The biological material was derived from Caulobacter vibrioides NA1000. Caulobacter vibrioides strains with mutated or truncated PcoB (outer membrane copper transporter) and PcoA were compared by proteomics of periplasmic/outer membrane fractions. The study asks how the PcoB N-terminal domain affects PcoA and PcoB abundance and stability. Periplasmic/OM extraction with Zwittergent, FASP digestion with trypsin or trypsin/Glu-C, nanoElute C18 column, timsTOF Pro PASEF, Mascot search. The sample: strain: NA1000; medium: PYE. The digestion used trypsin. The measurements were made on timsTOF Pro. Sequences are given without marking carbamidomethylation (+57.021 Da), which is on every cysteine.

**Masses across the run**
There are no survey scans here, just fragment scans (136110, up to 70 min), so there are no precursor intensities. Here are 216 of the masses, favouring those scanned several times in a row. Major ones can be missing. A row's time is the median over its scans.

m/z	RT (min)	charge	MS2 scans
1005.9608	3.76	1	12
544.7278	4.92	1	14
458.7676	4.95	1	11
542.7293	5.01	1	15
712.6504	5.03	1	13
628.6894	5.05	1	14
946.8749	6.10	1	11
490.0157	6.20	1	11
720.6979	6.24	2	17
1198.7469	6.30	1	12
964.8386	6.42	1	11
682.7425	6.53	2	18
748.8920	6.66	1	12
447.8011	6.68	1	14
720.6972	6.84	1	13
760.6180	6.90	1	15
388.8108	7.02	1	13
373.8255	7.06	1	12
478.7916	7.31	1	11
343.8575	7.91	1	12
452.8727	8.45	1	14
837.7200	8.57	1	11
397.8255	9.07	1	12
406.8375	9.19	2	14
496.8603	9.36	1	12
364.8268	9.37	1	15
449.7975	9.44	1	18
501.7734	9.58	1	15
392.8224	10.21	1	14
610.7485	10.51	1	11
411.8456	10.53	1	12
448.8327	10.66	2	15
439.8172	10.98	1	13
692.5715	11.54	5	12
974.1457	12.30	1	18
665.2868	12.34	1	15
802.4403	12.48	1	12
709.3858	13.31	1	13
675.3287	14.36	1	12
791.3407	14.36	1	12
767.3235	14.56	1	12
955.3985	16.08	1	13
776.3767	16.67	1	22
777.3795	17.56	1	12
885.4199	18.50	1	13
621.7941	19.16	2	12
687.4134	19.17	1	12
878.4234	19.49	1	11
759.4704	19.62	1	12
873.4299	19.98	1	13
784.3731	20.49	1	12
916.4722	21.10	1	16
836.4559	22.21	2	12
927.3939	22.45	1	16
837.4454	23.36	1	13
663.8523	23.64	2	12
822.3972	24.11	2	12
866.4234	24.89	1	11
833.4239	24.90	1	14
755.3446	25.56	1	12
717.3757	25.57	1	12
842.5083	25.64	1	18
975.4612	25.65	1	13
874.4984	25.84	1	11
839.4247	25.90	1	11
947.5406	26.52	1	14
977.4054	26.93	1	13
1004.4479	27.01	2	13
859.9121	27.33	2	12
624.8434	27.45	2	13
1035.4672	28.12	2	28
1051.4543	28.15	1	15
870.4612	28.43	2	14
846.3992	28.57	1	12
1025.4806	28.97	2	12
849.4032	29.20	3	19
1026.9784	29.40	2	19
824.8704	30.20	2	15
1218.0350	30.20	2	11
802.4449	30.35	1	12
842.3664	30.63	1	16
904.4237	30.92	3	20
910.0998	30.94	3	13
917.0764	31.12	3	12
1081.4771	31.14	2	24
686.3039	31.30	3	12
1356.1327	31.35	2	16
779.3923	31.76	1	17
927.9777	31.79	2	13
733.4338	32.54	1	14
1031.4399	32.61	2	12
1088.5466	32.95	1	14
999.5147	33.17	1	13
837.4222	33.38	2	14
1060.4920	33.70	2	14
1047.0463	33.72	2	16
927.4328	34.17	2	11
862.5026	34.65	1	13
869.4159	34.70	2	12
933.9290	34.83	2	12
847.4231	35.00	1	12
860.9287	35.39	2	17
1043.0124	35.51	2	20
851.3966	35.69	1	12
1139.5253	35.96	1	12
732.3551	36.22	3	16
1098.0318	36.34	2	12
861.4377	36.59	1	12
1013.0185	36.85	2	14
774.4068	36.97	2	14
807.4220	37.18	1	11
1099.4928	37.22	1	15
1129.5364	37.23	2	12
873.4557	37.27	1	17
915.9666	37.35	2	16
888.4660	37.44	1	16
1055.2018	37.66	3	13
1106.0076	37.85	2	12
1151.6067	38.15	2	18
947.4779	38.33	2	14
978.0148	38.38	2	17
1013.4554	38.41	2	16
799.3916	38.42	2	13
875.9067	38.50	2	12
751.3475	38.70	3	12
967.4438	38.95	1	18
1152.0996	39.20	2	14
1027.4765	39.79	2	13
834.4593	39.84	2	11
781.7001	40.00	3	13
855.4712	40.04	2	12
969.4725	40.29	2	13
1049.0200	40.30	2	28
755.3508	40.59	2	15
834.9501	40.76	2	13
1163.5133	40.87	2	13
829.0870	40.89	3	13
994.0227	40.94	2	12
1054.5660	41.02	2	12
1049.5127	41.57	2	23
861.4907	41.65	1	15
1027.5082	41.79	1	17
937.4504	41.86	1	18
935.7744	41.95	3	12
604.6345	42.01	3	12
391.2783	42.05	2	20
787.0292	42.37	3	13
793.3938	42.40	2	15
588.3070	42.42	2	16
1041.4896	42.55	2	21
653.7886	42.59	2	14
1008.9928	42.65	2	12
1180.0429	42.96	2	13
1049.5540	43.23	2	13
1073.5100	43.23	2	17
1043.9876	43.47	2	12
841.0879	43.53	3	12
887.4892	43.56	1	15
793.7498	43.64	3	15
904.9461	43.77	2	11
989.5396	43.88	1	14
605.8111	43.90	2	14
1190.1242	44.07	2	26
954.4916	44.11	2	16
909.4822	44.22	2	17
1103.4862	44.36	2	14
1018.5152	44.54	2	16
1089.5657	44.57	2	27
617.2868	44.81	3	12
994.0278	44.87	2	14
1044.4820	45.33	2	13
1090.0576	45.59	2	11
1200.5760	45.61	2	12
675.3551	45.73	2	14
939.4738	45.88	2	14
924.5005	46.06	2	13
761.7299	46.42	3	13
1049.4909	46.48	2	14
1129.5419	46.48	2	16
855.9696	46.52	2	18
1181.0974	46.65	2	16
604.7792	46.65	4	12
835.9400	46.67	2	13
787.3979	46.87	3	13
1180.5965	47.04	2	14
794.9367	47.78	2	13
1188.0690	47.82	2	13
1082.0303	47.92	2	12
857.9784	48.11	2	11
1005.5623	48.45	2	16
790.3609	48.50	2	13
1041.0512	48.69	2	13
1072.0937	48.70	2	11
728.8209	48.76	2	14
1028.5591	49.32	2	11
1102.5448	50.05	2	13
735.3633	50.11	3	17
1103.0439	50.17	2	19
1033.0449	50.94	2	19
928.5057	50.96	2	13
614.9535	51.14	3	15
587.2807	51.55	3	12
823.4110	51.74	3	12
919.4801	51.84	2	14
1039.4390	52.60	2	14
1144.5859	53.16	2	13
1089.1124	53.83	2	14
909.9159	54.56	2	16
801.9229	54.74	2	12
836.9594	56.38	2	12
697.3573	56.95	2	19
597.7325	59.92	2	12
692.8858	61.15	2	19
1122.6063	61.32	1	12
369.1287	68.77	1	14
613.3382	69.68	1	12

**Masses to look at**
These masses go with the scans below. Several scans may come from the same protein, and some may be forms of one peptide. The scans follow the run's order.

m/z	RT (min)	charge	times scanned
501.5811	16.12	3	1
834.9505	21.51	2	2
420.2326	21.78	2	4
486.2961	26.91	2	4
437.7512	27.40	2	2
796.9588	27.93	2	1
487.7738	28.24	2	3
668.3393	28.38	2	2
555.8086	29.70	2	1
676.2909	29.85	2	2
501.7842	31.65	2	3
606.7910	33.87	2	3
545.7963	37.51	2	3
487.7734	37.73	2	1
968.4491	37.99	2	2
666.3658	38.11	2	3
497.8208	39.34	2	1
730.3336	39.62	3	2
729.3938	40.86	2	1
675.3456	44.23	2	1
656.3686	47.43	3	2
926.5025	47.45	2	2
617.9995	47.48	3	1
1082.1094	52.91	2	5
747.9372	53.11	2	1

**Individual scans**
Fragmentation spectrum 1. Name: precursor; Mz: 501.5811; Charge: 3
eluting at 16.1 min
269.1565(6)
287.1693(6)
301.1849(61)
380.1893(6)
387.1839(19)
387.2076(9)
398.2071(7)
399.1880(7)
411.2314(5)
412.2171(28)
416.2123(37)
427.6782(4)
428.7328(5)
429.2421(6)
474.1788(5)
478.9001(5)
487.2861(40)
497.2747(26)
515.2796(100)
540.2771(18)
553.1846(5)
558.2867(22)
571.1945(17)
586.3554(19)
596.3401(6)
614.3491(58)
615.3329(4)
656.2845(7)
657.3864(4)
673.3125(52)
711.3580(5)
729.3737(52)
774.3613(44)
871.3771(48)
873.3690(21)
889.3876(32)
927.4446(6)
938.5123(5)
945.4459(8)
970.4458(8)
Best match: KGTEVVDTDEQPGK (secure, 99%)
Peak annotations:
269.1565: b_3-H2O+
287.1693: b_3+
301.1849: y_3+
387.1839: internal GTEV
398.2071: b_4-H2O+
399.1880: b_4-NH3+
411.2314: y_4-H2O+
412.2171: y_4-NH3+
416.2123: b_4+
429.2421: y_4+
474.1788: internal TDEQ
487.2861: a_5+
497.2747: b_5-H2O+
515.2796: b_5+
540.2771: y_5-H2O+
558.2867: y_5+
586.3554: a_6+
596.3401: b_6-H2O+
614.3491: b_6+
656.2845: y_6-NH3+
673.3125: y_6+
711.3580: b_7-H2O+
729.3737: b_7+
774.3613: y_7+
871.3771: y_8-H2O+
889.3876: y_8+
927.4446: b_9-H2O+
945.4459: b_9+
970.4458: y_9-H2O+

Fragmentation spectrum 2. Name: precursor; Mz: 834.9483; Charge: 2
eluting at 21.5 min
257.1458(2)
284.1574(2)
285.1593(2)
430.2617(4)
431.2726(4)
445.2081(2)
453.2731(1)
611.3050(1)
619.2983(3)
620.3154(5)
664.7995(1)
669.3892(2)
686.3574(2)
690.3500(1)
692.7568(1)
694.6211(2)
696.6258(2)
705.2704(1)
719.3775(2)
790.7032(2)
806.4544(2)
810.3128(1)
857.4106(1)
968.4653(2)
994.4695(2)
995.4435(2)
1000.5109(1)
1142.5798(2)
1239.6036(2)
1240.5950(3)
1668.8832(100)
Best match: TSLKPAAHLTCVGASR (favoured, 75%) / other (outside chance, 25%)
Peak annotations:
284.1574: b_3-H2O+
430.2617: b_4+
611.3050: y_12-H2O++
620.3154: y_12++
669.3892: b_7+
806.4544: b_8+
1000.5109: y_9+
1142.5798: y_11+
1239.6036: y_12+
1668.8832: prec+

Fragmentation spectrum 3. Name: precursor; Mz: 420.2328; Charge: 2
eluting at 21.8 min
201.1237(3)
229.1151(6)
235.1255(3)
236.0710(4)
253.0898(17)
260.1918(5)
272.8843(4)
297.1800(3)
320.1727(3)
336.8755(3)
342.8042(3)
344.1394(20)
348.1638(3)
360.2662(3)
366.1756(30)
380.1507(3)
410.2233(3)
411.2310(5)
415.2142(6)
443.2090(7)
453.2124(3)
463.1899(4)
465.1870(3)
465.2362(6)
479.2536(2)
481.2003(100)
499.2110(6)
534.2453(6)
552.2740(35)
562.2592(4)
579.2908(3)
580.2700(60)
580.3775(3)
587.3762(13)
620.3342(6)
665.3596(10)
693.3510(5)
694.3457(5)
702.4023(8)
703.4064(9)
Best match: HDIDVLK (secure, 99%)
Peak annotations:
201.1237: internal DI-CO
229.1151: internal DI
253.0898: b_2+
260.1918: y_2+
348.1638: b_3-H2O+
366.1756: b_3+
411.2310: prec-H2O++
443.2090: internal DIDV
463.1899: b_4-H2O+
481.2003: b_4+
552.2740: a_5+
562.2592: b_5-H2O+
580.2700: b_5+
587.3762: y_5+
665.3596: a_6+
693.3510: b_6+
702.4023: y_6+

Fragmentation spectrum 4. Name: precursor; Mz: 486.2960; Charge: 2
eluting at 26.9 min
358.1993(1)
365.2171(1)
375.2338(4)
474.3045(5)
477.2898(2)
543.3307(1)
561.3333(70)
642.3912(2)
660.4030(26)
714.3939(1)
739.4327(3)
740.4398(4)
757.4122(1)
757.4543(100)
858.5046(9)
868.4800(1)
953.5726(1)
Best match: ITPVSVVTR (secure, 99%)
Peak annotations:
375.2338: y_3+
474.3045: y_4+
477.2898: prec-H2O++
561.3333: y_5+
642.3912: y_6-H2O+
660.4030: y_6+
757.4543: y_7+
858.5046: y_8+

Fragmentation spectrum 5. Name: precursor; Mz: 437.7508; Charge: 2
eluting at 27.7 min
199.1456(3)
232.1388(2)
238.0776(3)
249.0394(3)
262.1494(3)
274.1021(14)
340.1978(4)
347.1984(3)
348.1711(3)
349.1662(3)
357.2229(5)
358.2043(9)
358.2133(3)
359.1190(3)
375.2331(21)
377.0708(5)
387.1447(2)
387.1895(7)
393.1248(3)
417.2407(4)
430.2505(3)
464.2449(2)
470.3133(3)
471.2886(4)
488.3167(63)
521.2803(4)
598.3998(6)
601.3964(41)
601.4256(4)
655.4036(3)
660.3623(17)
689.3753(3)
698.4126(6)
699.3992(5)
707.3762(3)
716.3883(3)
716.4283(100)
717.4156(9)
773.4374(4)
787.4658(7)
Best match: SADILLSR (secure, 99%)
Peak annotations:
262.1494: y_2+
274.1021: b_3+
357.2229: y_3-H2O+
358.2043: y_3-NH3+
375.2331: y_3+
387.1895: b_4+
471.2886: y_4-NH3+
488.3167: y_4+
601.3964: y_5+
698.4126: y_6-H2O+
699.3992: y_6-NH3+
716.4283: y_6+
787.4658: y_7+

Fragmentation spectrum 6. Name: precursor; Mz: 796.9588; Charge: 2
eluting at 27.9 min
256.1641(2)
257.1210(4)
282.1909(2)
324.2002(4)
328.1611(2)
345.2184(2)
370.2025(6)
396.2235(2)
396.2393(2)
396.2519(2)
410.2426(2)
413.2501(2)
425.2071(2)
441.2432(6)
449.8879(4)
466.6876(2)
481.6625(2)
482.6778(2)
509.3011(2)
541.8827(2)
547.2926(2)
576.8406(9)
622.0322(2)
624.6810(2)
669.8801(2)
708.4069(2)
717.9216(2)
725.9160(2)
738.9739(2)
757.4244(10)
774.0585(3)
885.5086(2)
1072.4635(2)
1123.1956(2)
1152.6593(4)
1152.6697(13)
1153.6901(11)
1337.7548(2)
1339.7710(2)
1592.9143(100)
Best match: AAIGGAPGLKPITAEAR (probable, 90%)
Peak annotations:
256.1641: b_3+
370.2025: b_5+
410.2426: b_10-NH3++
413.2501: a_6+
441.2432: b_6+
547.2926: y_5+
576.8406: y_11++
708.4069: b_9+
725.9160: y_15++
757.4244: y_7+
885.5086: y_8+
1152.6697: y_11+
1337.7548: y_14+
1592.9143: prec+

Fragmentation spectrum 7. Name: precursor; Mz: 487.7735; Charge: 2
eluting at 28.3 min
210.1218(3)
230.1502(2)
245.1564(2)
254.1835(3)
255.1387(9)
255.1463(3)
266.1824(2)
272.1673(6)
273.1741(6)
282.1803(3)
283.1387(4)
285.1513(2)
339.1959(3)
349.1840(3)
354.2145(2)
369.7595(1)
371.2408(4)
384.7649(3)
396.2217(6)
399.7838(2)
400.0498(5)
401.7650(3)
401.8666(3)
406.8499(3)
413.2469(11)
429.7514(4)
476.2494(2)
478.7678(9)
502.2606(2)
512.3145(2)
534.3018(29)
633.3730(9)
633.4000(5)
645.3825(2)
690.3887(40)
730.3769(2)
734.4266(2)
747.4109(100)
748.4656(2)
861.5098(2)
Best match: GGIGGVYVPR (secure, 99%)
Peak annotations:
210.1218: b_3-H2O+
255.1463: y_2-NH3+
272.1673: y_2+
285.1513: b_4+
354.2145: y_3-NH3+
371.2408: y_3+
478.7678: prec-H2O++
534.3018: y_4+
633.3730: y_5+
690.3887: y_6+
730.3769: y_7-NH3+
747.4109: y_7+

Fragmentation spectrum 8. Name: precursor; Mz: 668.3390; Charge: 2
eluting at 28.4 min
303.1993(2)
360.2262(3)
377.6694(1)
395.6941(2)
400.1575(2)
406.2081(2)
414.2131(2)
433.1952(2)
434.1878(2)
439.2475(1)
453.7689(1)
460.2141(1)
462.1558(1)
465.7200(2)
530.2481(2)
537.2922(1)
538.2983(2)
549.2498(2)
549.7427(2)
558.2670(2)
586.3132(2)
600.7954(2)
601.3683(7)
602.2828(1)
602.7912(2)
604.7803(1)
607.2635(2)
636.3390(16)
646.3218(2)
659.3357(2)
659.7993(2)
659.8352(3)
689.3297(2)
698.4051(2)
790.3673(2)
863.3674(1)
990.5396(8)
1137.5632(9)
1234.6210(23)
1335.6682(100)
Best match: TPM[+15.9949]GGFQGALGGVK (secure, 99%)
Peak annotations:
303.1993: y_3+
360.2262: y_4+
601.3683: y_7+
607.2635: b_6+
636.3390: prec-CH4SO++
659.3357: prec-H2O++
659.8352: prec-NH3++
863.3674: b_9+
990.5396: y_11+
1137.5632: y_12+
1234.6210: y_13+
1335.6682: prec+

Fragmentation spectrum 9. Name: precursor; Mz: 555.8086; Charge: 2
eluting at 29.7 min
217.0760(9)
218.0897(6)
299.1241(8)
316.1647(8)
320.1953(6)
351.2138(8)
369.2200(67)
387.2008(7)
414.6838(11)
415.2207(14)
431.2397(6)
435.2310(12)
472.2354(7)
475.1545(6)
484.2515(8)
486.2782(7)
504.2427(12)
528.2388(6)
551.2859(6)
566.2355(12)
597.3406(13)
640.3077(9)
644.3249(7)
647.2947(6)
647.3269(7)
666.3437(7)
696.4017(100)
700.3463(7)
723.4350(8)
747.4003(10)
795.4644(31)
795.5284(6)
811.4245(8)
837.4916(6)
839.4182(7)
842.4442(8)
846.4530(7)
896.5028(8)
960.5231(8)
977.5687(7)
Best match: TDVVVIDPPR (secure, 99%)
Peak annotations:
351.2138: y_3-H2O+
369.2200: y_3+
415.2207: b_4+
484.2515: y_4+
597.3406: y_5+
696.4017: y_6+
795.4644: y_7+

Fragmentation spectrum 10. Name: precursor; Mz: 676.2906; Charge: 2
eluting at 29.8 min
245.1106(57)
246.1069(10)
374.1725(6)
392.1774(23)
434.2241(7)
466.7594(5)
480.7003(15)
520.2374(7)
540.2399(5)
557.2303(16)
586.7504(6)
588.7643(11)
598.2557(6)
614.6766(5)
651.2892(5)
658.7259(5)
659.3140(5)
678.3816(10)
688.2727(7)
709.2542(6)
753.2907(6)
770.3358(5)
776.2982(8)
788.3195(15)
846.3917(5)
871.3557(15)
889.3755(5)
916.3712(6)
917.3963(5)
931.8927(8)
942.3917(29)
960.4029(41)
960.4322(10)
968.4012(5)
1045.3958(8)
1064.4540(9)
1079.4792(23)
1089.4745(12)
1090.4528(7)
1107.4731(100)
Best match: no peptide assigned

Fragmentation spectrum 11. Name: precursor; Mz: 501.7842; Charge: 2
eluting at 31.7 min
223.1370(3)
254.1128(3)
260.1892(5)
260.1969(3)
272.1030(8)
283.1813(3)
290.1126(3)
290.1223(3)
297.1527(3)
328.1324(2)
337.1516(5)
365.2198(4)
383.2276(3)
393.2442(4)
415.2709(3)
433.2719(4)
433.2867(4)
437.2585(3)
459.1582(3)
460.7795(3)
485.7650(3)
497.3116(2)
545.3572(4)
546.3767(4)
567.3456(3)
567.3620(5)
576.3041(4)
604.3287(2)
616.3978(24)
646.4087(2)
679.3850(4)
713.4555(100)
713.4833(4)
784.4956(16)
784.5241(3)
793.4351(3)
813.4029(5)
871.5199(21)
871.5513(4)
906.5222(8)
Best match: MSAPAITALK (secure, 99%)
Peak annotations:
260.1969: y_2+
272.1030: b_3-H2O+
290.1126: b_3+
383.2276: internal PAIT
545.3572: y_5+
567.3456: internal PAITAL
616.3978: y_6+
713.4555: y_7+
784.4956: y_8+
871.5199: y_9+

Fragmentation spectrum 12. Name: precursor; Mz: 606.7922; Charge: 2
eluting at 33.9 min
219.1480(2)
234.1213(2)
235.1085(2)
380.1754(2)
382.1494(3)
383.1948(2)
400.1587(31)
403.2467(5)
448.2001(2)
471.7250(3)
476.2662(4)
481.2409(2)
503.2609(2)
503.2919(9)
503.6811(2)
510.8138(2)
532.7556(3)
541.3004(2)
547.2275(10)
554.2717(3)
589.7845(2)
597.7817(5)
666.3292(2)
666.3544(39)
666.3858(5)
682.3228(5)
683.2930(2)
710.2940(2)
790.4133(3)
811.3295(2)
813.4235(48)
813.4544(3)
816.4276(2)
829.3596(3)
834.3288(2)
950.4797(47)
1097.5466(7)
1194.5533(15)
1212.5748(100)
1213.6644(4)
Best match: DFHFYTLNR (secure, 99%)
Peak annotations:
235.1085: a_2+
382.1494: b_3-H2O+
400.1587: b_3+
503.2919: y_4+
547.2275: b_4+
597.7817: prec-H2O++
666.3544: y_5+
710.2940: b_5+
811.3295: b_6+
813.4235: y_6+
950.4797: y_7+
1097.5466: y_8+
1212.5748: prec+

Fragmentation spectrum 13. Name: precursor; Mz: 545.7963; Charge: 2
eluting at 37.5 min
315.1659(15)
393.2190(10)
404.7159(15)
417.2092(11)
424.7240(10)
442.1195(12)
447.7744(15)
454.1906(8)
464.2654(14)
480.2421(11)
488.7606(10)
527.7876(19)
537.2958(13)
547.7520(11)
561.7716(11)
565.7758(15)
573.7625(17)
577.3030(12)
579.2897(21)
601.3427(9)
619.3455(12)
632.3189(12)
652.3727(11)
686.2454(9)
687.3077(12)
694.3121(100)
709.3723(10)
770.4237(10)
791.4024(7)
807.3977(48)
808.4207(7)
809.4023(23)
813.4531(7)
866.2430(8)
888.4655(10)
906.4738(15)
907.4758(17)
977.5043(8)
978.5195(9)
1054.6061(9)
Best match: LAVLDDAAFR (secure, 99%)
Peak annotations:
393.2190: y_3+
464.2654: y_4+
480.2421: y_9-H2O++
579.2897: y_5+
694.3121: y_6+
807.3977: y_7+
888.4655: y_8-H2O+
906.4738: y_8+
907.4758: y_8+ isotope
977.5043: y_9+

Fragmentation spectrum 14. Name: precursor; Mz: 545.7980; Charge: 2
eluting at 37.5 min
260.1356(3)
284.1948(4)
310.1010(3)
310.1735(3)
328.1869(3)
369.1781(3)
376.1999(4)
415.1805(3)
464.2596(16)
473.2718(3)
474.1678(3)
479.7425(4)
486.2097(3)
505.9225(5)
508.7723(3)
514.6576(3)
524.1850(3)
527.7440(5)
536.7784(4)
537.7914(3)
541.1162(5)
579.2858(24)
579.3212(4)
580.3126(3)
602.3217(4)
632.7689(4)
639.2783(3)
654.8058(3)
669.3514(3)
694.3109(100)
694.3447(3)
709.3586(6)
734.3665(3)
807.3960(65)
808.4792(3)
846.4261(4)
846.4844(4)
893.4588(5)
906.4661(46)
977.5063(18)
The same precursor as scan 13 and at about the same time. Recurring here: that scan's y_4+, y_5+, y_6+, y_7+, y_8+ and y_9+.
Best match: LAVLDDAAFR (secure, 99%)
Peak annotations:
284.1948: b_3+
328.1869: internal VLD
376.1999: y_3-NH3+
415.1805: internal LDDA
464.2596: y_4+
579.2858: y_5+
694.3109: y_6+
807.3960: y_7+
906.4661: y_8+
977.5063: y_9+

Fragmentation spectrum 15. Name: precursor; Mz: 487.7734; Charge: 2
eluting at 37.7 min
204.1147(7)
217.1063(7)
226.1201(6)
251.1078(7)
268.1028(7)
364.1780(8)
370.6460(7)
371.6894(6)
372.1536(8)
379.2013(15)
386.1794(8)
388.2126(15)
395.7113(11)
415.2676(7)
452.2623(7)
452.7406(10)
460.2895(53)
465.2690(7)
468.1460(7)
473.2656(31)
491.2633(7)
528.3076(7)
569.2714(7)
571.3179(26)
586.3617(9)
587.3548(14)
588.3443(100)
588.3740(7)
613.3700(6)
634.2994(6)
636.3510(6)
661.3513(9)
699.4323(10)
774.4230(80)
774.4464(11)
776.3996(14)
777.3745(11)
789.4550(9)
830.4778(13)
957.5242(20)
Best match: SLWQAITR (favoured, 80%) / other (outside chance, 20%)
Peak annotations:
379.2013: y_6-NH3++
386.1794: internal WQA
460.2895: y_4+
569.2714: b_5-NH3+
571.3179: y_5-NH3+
588.3443: y_5+
774.4230: y_6+

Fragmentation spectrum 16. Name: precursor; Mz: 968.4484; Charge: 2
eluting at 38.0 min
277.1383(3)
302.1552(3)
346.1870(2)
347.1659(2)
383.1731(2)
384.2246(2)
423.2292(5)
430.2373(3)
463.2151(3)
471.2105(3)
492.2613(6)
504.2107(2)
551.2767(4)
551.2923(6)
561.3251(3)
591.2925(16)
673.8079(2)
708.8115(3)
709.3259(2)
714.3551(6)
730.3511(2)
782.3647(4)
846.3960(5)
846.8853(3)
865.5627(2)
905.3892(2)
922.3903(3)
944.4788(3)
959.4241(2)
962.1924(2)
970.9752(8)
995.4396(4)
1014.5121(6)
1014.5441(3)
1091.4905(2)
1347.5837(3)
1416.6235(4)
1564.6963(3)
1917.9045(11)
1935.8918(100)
Best match: LMGAFAEDSAQTYQFTR (secure, 99%)
Peak annotations:
302.1552: b_3+
423.2292: y_3+
551.2767: y_9++
551.2923: y_4+
591.2925: b_6+
708.8115: y_12++
714.3551: y_5+
782.3647: y_13++
846.3960: y_15++
922.3903: b_9+
1014.5121: y_8+
1416.6235: y_12+
1935.8918: prec+

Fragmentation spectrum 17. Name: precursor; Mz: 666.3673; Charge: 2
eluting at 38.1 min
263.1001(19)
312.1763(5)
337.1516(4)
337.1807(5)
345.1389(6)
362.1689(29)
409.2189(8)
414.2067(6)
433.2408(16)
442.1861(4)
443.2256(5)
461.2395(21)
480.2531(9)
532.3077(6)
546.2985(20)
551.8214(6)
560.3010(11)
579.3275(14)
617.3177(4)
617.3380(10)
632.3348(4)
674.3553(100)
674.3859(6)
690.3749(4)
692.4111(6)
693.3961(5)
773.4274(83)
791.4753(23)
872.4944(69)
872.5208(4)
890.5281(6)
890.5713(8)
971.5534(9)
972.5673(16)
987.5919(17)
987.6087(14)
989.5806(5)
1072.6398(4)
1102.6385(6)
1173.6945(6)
Best match: SAADPVVIVAYAR (secure, 99%)
Peak annotations:
345.1389: b_4+
409.2189: y_3+
442.1861: b_5+
480.2531: y_4+
551.8214: y_10++
579.3275: y_5+
692.4111: y_6+
791.4753: y_7+
890.5281: y_8+
987.5919: y_9+
1102.6385: y_10+
Apparently also in the isolation window: FDVVVVGAGGSGLR, charge 2, m/z 666.87; its peaks: b_2+ 263.1001, b_3+ 362.1689, b_4+ 461.2395, y_6+ 546.2985, y_7+ 617.3380, y_8+ 674.3553, y_9+ 773.4274, y_10+ 872.4944

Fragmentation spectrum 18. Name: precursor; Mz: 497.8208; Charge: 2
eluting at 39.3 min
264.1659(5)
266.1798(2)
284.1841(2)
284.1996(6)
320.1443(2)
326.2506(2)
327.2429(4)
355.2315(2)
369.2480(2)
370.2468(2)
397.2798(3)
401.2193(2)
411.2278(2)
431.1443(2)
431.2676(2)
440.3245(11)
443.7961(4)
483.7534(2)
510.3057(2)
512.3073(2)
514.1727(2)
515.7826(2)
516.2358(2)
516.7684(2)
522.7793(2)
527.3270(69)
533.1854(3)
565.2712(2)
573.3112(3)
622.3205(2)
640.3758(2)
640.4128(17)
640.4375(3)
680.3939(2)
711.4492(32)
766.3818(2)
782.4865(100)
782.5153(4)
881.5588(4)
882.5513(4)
Best match: LVAALPALAR (secure, 99%)
Peak annotations:
264.1659: y_5++
284.1996: b_3+
355.2315: b_4+
510.3057: y_5-NH3+
527.3270: y_5+
640.4128: y_6+
711.4492: y_7+
782.4865: y_8+
881.5588: y_9+

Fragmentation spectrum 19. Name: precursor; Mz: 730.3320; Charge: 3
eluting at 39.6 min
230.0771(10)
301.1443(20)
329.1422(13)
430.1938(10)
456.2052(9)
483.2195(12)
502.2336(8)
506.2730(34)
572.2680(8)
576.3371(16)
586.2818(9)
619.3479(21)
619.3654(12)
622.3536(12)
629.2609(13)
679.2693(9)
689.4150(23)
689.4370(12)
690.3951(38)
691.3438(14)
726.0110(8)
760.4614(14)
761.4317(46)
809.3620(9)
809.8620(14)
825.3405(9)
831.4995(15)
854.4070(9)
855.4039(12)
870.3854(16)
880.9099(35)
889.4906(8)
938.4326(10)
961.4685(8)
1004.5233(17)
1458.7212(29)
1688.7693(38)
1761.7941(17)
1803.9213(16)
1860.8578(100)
Best match: DGGVTAANSSSISDGAAALVMTR with a potassium ion in place of a proton (+37.956 Da) (unlocalised) (uncertain, 40%) / other (uncertain, 60%)
Peak annotations:
230.0771: b_3+
329.1422: b_4+
430.1938: b_5+
483.2195: b_6-H2O+
506.2730: y_4+
572.2680: b_7+
619.3654: y_5+
690.3951: y_6+
761.4317: y_7+
809.3620: y_16++
809.8620: y_16++ isotope
889.4906: y_9+
1688.7693: y_17+
1860.8578: y_19+

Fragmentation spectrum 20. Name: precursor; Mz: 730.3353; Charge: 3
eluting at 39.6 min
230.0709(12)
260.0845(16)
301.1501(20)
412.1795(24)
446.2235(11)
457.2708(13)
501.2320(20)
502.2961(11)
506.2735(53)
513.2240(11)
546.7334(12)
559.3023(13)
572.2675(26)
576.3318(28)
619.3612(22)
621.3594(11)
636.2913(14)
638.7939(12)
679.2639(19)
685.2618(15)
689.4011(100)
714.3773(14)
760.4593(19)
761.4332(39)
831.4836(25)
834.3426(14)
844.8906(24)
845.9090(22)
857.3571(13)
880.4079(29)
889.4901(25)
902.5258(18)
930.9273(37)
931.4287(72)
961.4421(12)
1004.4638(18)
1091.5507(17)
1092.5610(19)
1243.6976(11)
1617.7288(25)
Best match: DGGVTAANSSSISDGAAALVMTR with a potassium ion in place of a proton (+37.956 Da); the site is not settled (uncertain, 40%) / other (uncertain, 60%)
Peak annotations:
412.1795: b_5-H2O+
501.2320: b_6+
506.2735: y_4+
513.2240: y_10-NH3++
572.2675: b_7+
619.3612: y_5+
761.4332: y_7+
844.8906: y_17++
880.4079: y_18++
889.4901: y_9+
930.9273: y_19++
931.4287: y_19++ isotope
1617.7288: y_16+

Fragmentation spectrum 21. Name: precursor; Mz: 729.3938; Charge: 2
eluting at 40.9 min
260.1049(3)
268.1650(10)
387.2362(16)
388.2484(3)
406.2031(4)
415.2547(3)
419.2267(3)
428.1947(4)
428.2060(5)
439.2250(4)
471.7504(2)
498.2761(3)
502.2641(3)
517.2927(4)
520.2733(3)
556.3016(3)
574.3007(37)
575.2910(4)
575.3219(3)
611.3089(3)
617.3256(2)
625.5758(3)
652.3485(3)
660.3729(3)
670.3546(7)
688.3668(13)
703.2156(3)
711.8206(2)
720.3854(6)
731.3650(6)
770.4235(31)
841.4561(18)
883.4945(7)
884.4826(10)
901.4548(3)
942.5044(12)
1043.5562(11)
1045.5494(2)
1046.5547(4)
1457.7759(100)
Best match: PGLFTTAPVPAMQK (secure, 99%)
Peak annotations:
260.1049: internal MQ
268.1650: b_3+
419.2267: internal GLFT
428.1947: internal PAMQ
471.7504: y_9++
498.2761: b_5-H2O+
574.3007: y_5+
617.3256: b_6+
652.3485: y_12++
660.3729: a_7+
670.3546: b_7-H2O+
688.3668: b_7+
720.3854: prec-H2O++
770.4235: y_7+
841.4561: y_8+
884.4826: b_9+
942.5044: y_9+
1043.5562: y_10+
1457.7759: prec+

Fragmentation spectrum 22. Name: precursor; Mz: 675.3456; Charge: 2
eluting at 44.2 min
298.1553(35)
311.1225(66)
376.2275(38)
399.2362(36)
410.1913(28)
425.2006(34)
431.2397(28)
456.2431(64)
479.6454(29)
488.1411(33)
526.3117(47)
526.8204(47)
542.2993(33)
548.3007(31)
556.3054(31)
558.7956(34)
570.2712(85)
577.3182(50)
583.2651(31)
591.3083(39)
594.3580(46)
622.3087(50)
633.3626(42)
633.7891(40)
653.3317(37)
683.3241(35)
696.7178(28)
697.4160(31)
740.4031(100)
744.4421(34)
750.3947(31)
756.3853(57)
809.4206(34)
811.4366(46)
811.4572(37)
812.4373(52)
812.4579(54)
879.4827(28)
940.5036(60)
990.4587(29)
Best match: GSQVIDGVAIVYE (favoured, 70%) / other (outside chance, 30%)
Peak annotations:
311.1225: y_2+
410.1913: y_3+
583.2651: b_6-NH3+
750.3947: y_7+
756.3853: b_8+
809.4206: b_9-H2O+
940.5036: b_10+

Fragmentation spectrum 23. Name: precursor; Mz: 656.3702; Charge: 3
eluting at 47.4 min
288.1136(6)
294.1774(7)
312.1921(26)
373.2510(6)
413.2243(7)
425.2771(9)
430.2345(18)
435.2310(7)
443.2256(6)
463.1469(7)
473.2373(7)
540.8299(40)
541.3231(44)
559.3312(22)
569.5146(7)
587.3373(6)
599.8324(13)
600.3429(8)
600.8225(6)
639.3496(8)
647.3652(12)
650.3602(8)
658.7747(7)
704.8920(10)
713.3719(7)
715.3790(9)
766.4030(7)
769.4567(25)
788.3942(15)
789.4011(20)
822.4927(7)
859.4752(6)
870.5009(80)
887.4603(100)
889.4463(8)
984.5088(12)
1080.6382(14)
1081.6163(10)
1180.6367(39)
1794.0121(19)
Best match: TADGKPAFVPLTLPGEVVR (secure, 99%)
Peak annotations:
288.1136: b_3+
312.1921: internal PLT
373.2510: y_3+
425.2771: internal PLTL
435.2310: b_9-H2O++
473.2373: b_5+
540.8299: y_10++
599.8324: b_12++
639.3496: y_6-NH3+
647.3652: b_13-H2O++
650.3602: prec-H2O+++
704.8920: b_14++
769.4567: y_7+
788.3942: b_8+
789.4011: b_16-NH3++
870.5009: y_8+
887.4603: b_9+
984.5088: b_10+
1080.6382: y_10+
1180.6367: b_12-H2O+

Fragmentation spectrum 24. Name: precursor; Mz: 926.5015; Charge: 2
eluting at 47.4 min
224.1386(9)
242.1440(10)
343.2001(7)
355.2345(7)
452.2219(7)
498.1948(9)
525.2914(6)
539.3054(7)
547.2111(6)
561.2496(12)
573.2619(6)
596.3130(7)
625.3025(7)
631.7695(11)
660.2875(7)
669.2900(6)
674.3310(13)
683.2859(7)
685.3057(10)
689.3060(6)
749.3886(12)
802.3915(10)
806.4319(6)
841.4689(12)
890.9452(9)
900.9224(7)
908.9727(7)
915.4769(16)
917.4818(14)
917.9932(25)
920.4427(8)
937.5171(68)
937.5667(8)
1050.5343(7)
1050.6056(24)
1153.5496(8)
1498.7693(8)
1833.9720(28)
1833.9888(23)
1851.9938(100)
Best match: QIIMGCVLPAGLGQAPAR (uncertain, 60%) / other (uncertain, 40%)
Peak annotations:
224.1386: b_2-H2O+
355.2345: b_3+
525.2914: b_5-H2O+
685.3057: b_6-H2O+
749.3886: y_15++
802.3915: b_7+
915.4769: b_8+
917.4818: prec-H2O++
917.9932: prec-NH3++
937.5171: y_10+
1050.6056: y_11+
1851.9938: prec+

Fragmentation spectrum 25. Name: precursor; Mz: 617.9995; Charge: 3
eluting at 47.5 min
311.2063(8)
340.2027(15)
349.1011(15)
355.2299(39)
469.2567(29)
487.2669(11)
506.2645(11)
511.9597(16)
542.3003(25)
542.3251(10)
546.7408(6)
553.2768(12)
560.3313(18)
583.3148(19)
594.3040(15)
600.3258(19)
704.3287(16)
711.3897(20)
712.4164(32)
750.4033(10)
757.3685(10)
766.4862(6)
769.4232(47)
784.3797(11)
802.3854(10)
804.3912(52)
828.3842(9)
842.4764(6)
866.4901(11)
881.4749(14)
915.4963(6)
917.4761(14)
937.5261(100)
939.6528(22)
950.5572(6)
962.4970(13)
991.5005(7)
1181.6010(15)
Best match: QIIMGCVLPAGLGQAPAR (probable, 90%)
Peak annotations:
355.2299: b_3+
469.2567: y_10++
542.3003: y_5+
712.4164: y_7+
769.4232: y_8+
784.3797: b_7-H2O+
802.3854: b_7+
915.4963: b_8+
937.5261: y_10+

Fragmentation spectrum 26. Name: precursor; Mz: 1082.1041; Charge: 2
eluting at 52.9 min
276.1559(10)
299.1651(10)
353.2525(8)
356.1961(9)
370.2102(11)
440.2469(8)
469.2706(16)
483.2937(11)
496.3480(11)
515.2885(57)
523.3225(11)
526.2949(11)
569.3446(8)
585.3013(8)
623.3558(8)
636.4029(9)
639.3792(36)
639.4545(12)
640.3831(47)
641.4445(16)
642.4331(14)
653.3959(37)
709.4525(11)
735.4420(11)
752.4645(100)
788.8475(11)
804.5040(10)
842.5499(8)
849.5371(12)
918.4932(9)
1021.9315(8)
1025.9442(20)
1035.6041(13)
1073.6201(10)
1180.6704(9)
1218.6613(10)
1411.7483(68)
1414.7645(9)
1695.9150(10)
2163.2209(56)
Best match: LGQAVVALPPGSFLQAVPAAEK (probable, 90%)
Peak annotations:
276.1559: y_2+
370.2102: b_4+
469.2706: b_5+
515.2885: y_5+
639.3792: b_7+
735.4420: b_8-NH3+
752.4645: b_8+
1073.6201: y_10+
1411.7483: y_14+
2163.2209: prec+

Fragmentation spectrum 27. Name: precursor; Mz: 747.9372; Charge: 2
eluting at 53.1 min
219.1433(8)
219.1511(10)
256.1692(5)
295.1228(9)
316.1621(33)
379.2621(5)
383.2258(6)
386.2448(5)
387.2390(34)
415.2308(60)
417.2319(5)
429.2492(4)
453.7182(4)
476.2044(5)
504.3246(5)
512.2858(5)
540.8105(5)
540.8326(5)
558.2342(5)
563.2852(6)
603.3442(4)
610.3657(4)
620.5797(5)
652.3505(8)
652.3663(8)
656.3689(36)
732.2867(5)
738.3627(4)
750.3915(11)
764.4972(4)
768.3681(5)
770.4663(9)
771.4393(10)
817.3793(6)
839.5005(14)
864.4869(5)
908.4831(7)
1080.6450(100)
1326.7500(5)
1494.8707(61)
Relative to scan 23, this peptide measures about 472.23 Da lighter. Recurring here: scan 23's y_10+ and y_10++. Moved by the same mass: that scan's b_8+ to 316.1621 (b_3+ here), b_9+ to 415.2308 (b_4+ here), b_10+ to 512.2858 (b_5+ here).
Best match: PAFVPLTLPGEVVR (favoured, 70%) / other (outside chance, 30%)
Peak annotations:
316.1621: b_3+
387.2390: a_4+
415.2308: b_4+
512.2858: b_5+
540.8326: y_10++
656.3689: y_6+
839.5005: b_8+
1080.6450: y_10+
1494.8707: prec+

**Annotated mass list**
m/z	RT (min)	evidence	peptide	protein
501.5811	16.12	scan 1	KGTEVVDTDEQPGK	Acetyl-CoA acetyltransferase (A0A0H3C4Z7)
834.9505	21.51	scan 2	TSLKPAAHLTCVGASR (uncertain)	Methylenetetrahydrofolate reductase (A0A0H3C9A8), if the peptide is right
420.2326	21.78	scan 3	HDIDVLK	Methylenetetrahydrofolate reductase (A0A0H3C9A8)
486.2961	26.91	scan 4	ITPVSVVTR	Acetyl-CoA acetyltransferase (A0A0H3C4Z7)
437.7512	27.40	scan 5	SADILLSR	Uncharacterized protein (A0A0H3C6K5)
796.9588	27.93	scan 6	AAIGGAPGLKPITAEAR	CC_1326
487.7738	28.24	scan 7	GGIGGVYVPR	Methylenetetrahydrofolate reductase (A0A0H3C9A8)
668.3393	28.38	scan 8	TPM[+15.9949]GGFQGALGGVK	Acetyl-CoA acetyltransferase (A0A0H3C4Z7)
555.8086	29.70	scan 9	TDVVVIDPPR	CC_1326
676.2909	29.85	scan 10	unknown	-
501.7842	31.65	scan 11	MSAPAITALK	CC_1326
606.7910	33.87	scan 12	DFHFYTLNR	Methylenetetrahydrofolate reductase (A0A0H3C9A8)
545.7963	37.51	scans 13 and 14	LAVLDDAAFR	queG
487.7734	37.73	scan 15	SLWQAITR (uncertain)	Methylenetetrahydrofolate reductase (A0A0H3C9A8), if the peptide is right
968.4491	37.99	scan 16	LMGAFAEDSAQTYQFTR	Acetyl-CoA acetyltransferase (A0A0H3C4Z7)
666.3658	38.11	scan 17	SAADPVVIVAYAR	Acetyl-CoA acetyltransferase (A0A0H3C4Z7)
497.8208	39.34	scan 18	LVAALPALAR	CC_1326
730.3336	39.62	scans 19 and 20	DGGVTAANSSSISDGAAALVMTR and a potassium ion in place of a proton (+37.956 Da), position not fixed by the fragments (only a guess)	Acetyl-CoA acetyltransferase (A0A0H3C4Z7), if the peptide is right
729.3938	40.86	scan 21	PGLFTTAPVPAMQK	Acetyl-CoA acetyltransferase (A0A0H3C4Z7)
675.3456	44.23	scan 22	GSQVIDGVAIVYE (uncertain)	Uncharacterized protein (A0A0H3C6K5), if the peptide is right
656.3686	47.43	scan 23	TADGKPAFVPLTLPGEVVR	CC_1326
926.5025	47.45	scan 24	QIIMGCVLPAGLGQAPAR (uncertain)	Acetyl-CoA acetyltransferase (A0A0H3C4Z7), if the peptide is right
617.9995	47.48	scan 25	QIIMGCVLPAGLGQAPAR	Acetyl-CoA acetyltransferase (A0A0H3C4Z7)
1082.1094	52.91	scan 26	LGQAVVALPPGSFLQAVPAAEK	CC_1326
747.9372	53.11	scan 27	PAFVPLTLPGEVVR (uncertain)	CC_1326, if the peptide is right

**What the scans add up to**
- Scans 1, 4, 8, 16, 17, 21 and 25: 7 peptides of Acetyl-CoA acetyltransferase (CCNA_00938, A0A0H3C4Z7). These scans cover residues 2-28, 53-70, 160-176, 203-225 and 288-301 of its 395 residues. Scans 19, 20 and 24 may belong here too.
- Scans 3, 7 and 12: 3 peptides of Methylenetetrahydrofolate reductase (CCNA_02224, A0A0H3C9A8). These scans cover residues 126-135, 174-180 and 281-289 of its 314 residues. Scans 2 and 15 may belong here too.
- Scans 6, 9, 11, 18, 23 and 26: 6 peptides of Uncharacterized RNA methyltransferase CC_1326 (CC_1326, Q9A8M7). These scans cover residues 19-37, 154-163, 238-259, 300-326 and 341-350 of its 415 residues. Scan 27 may belong here too.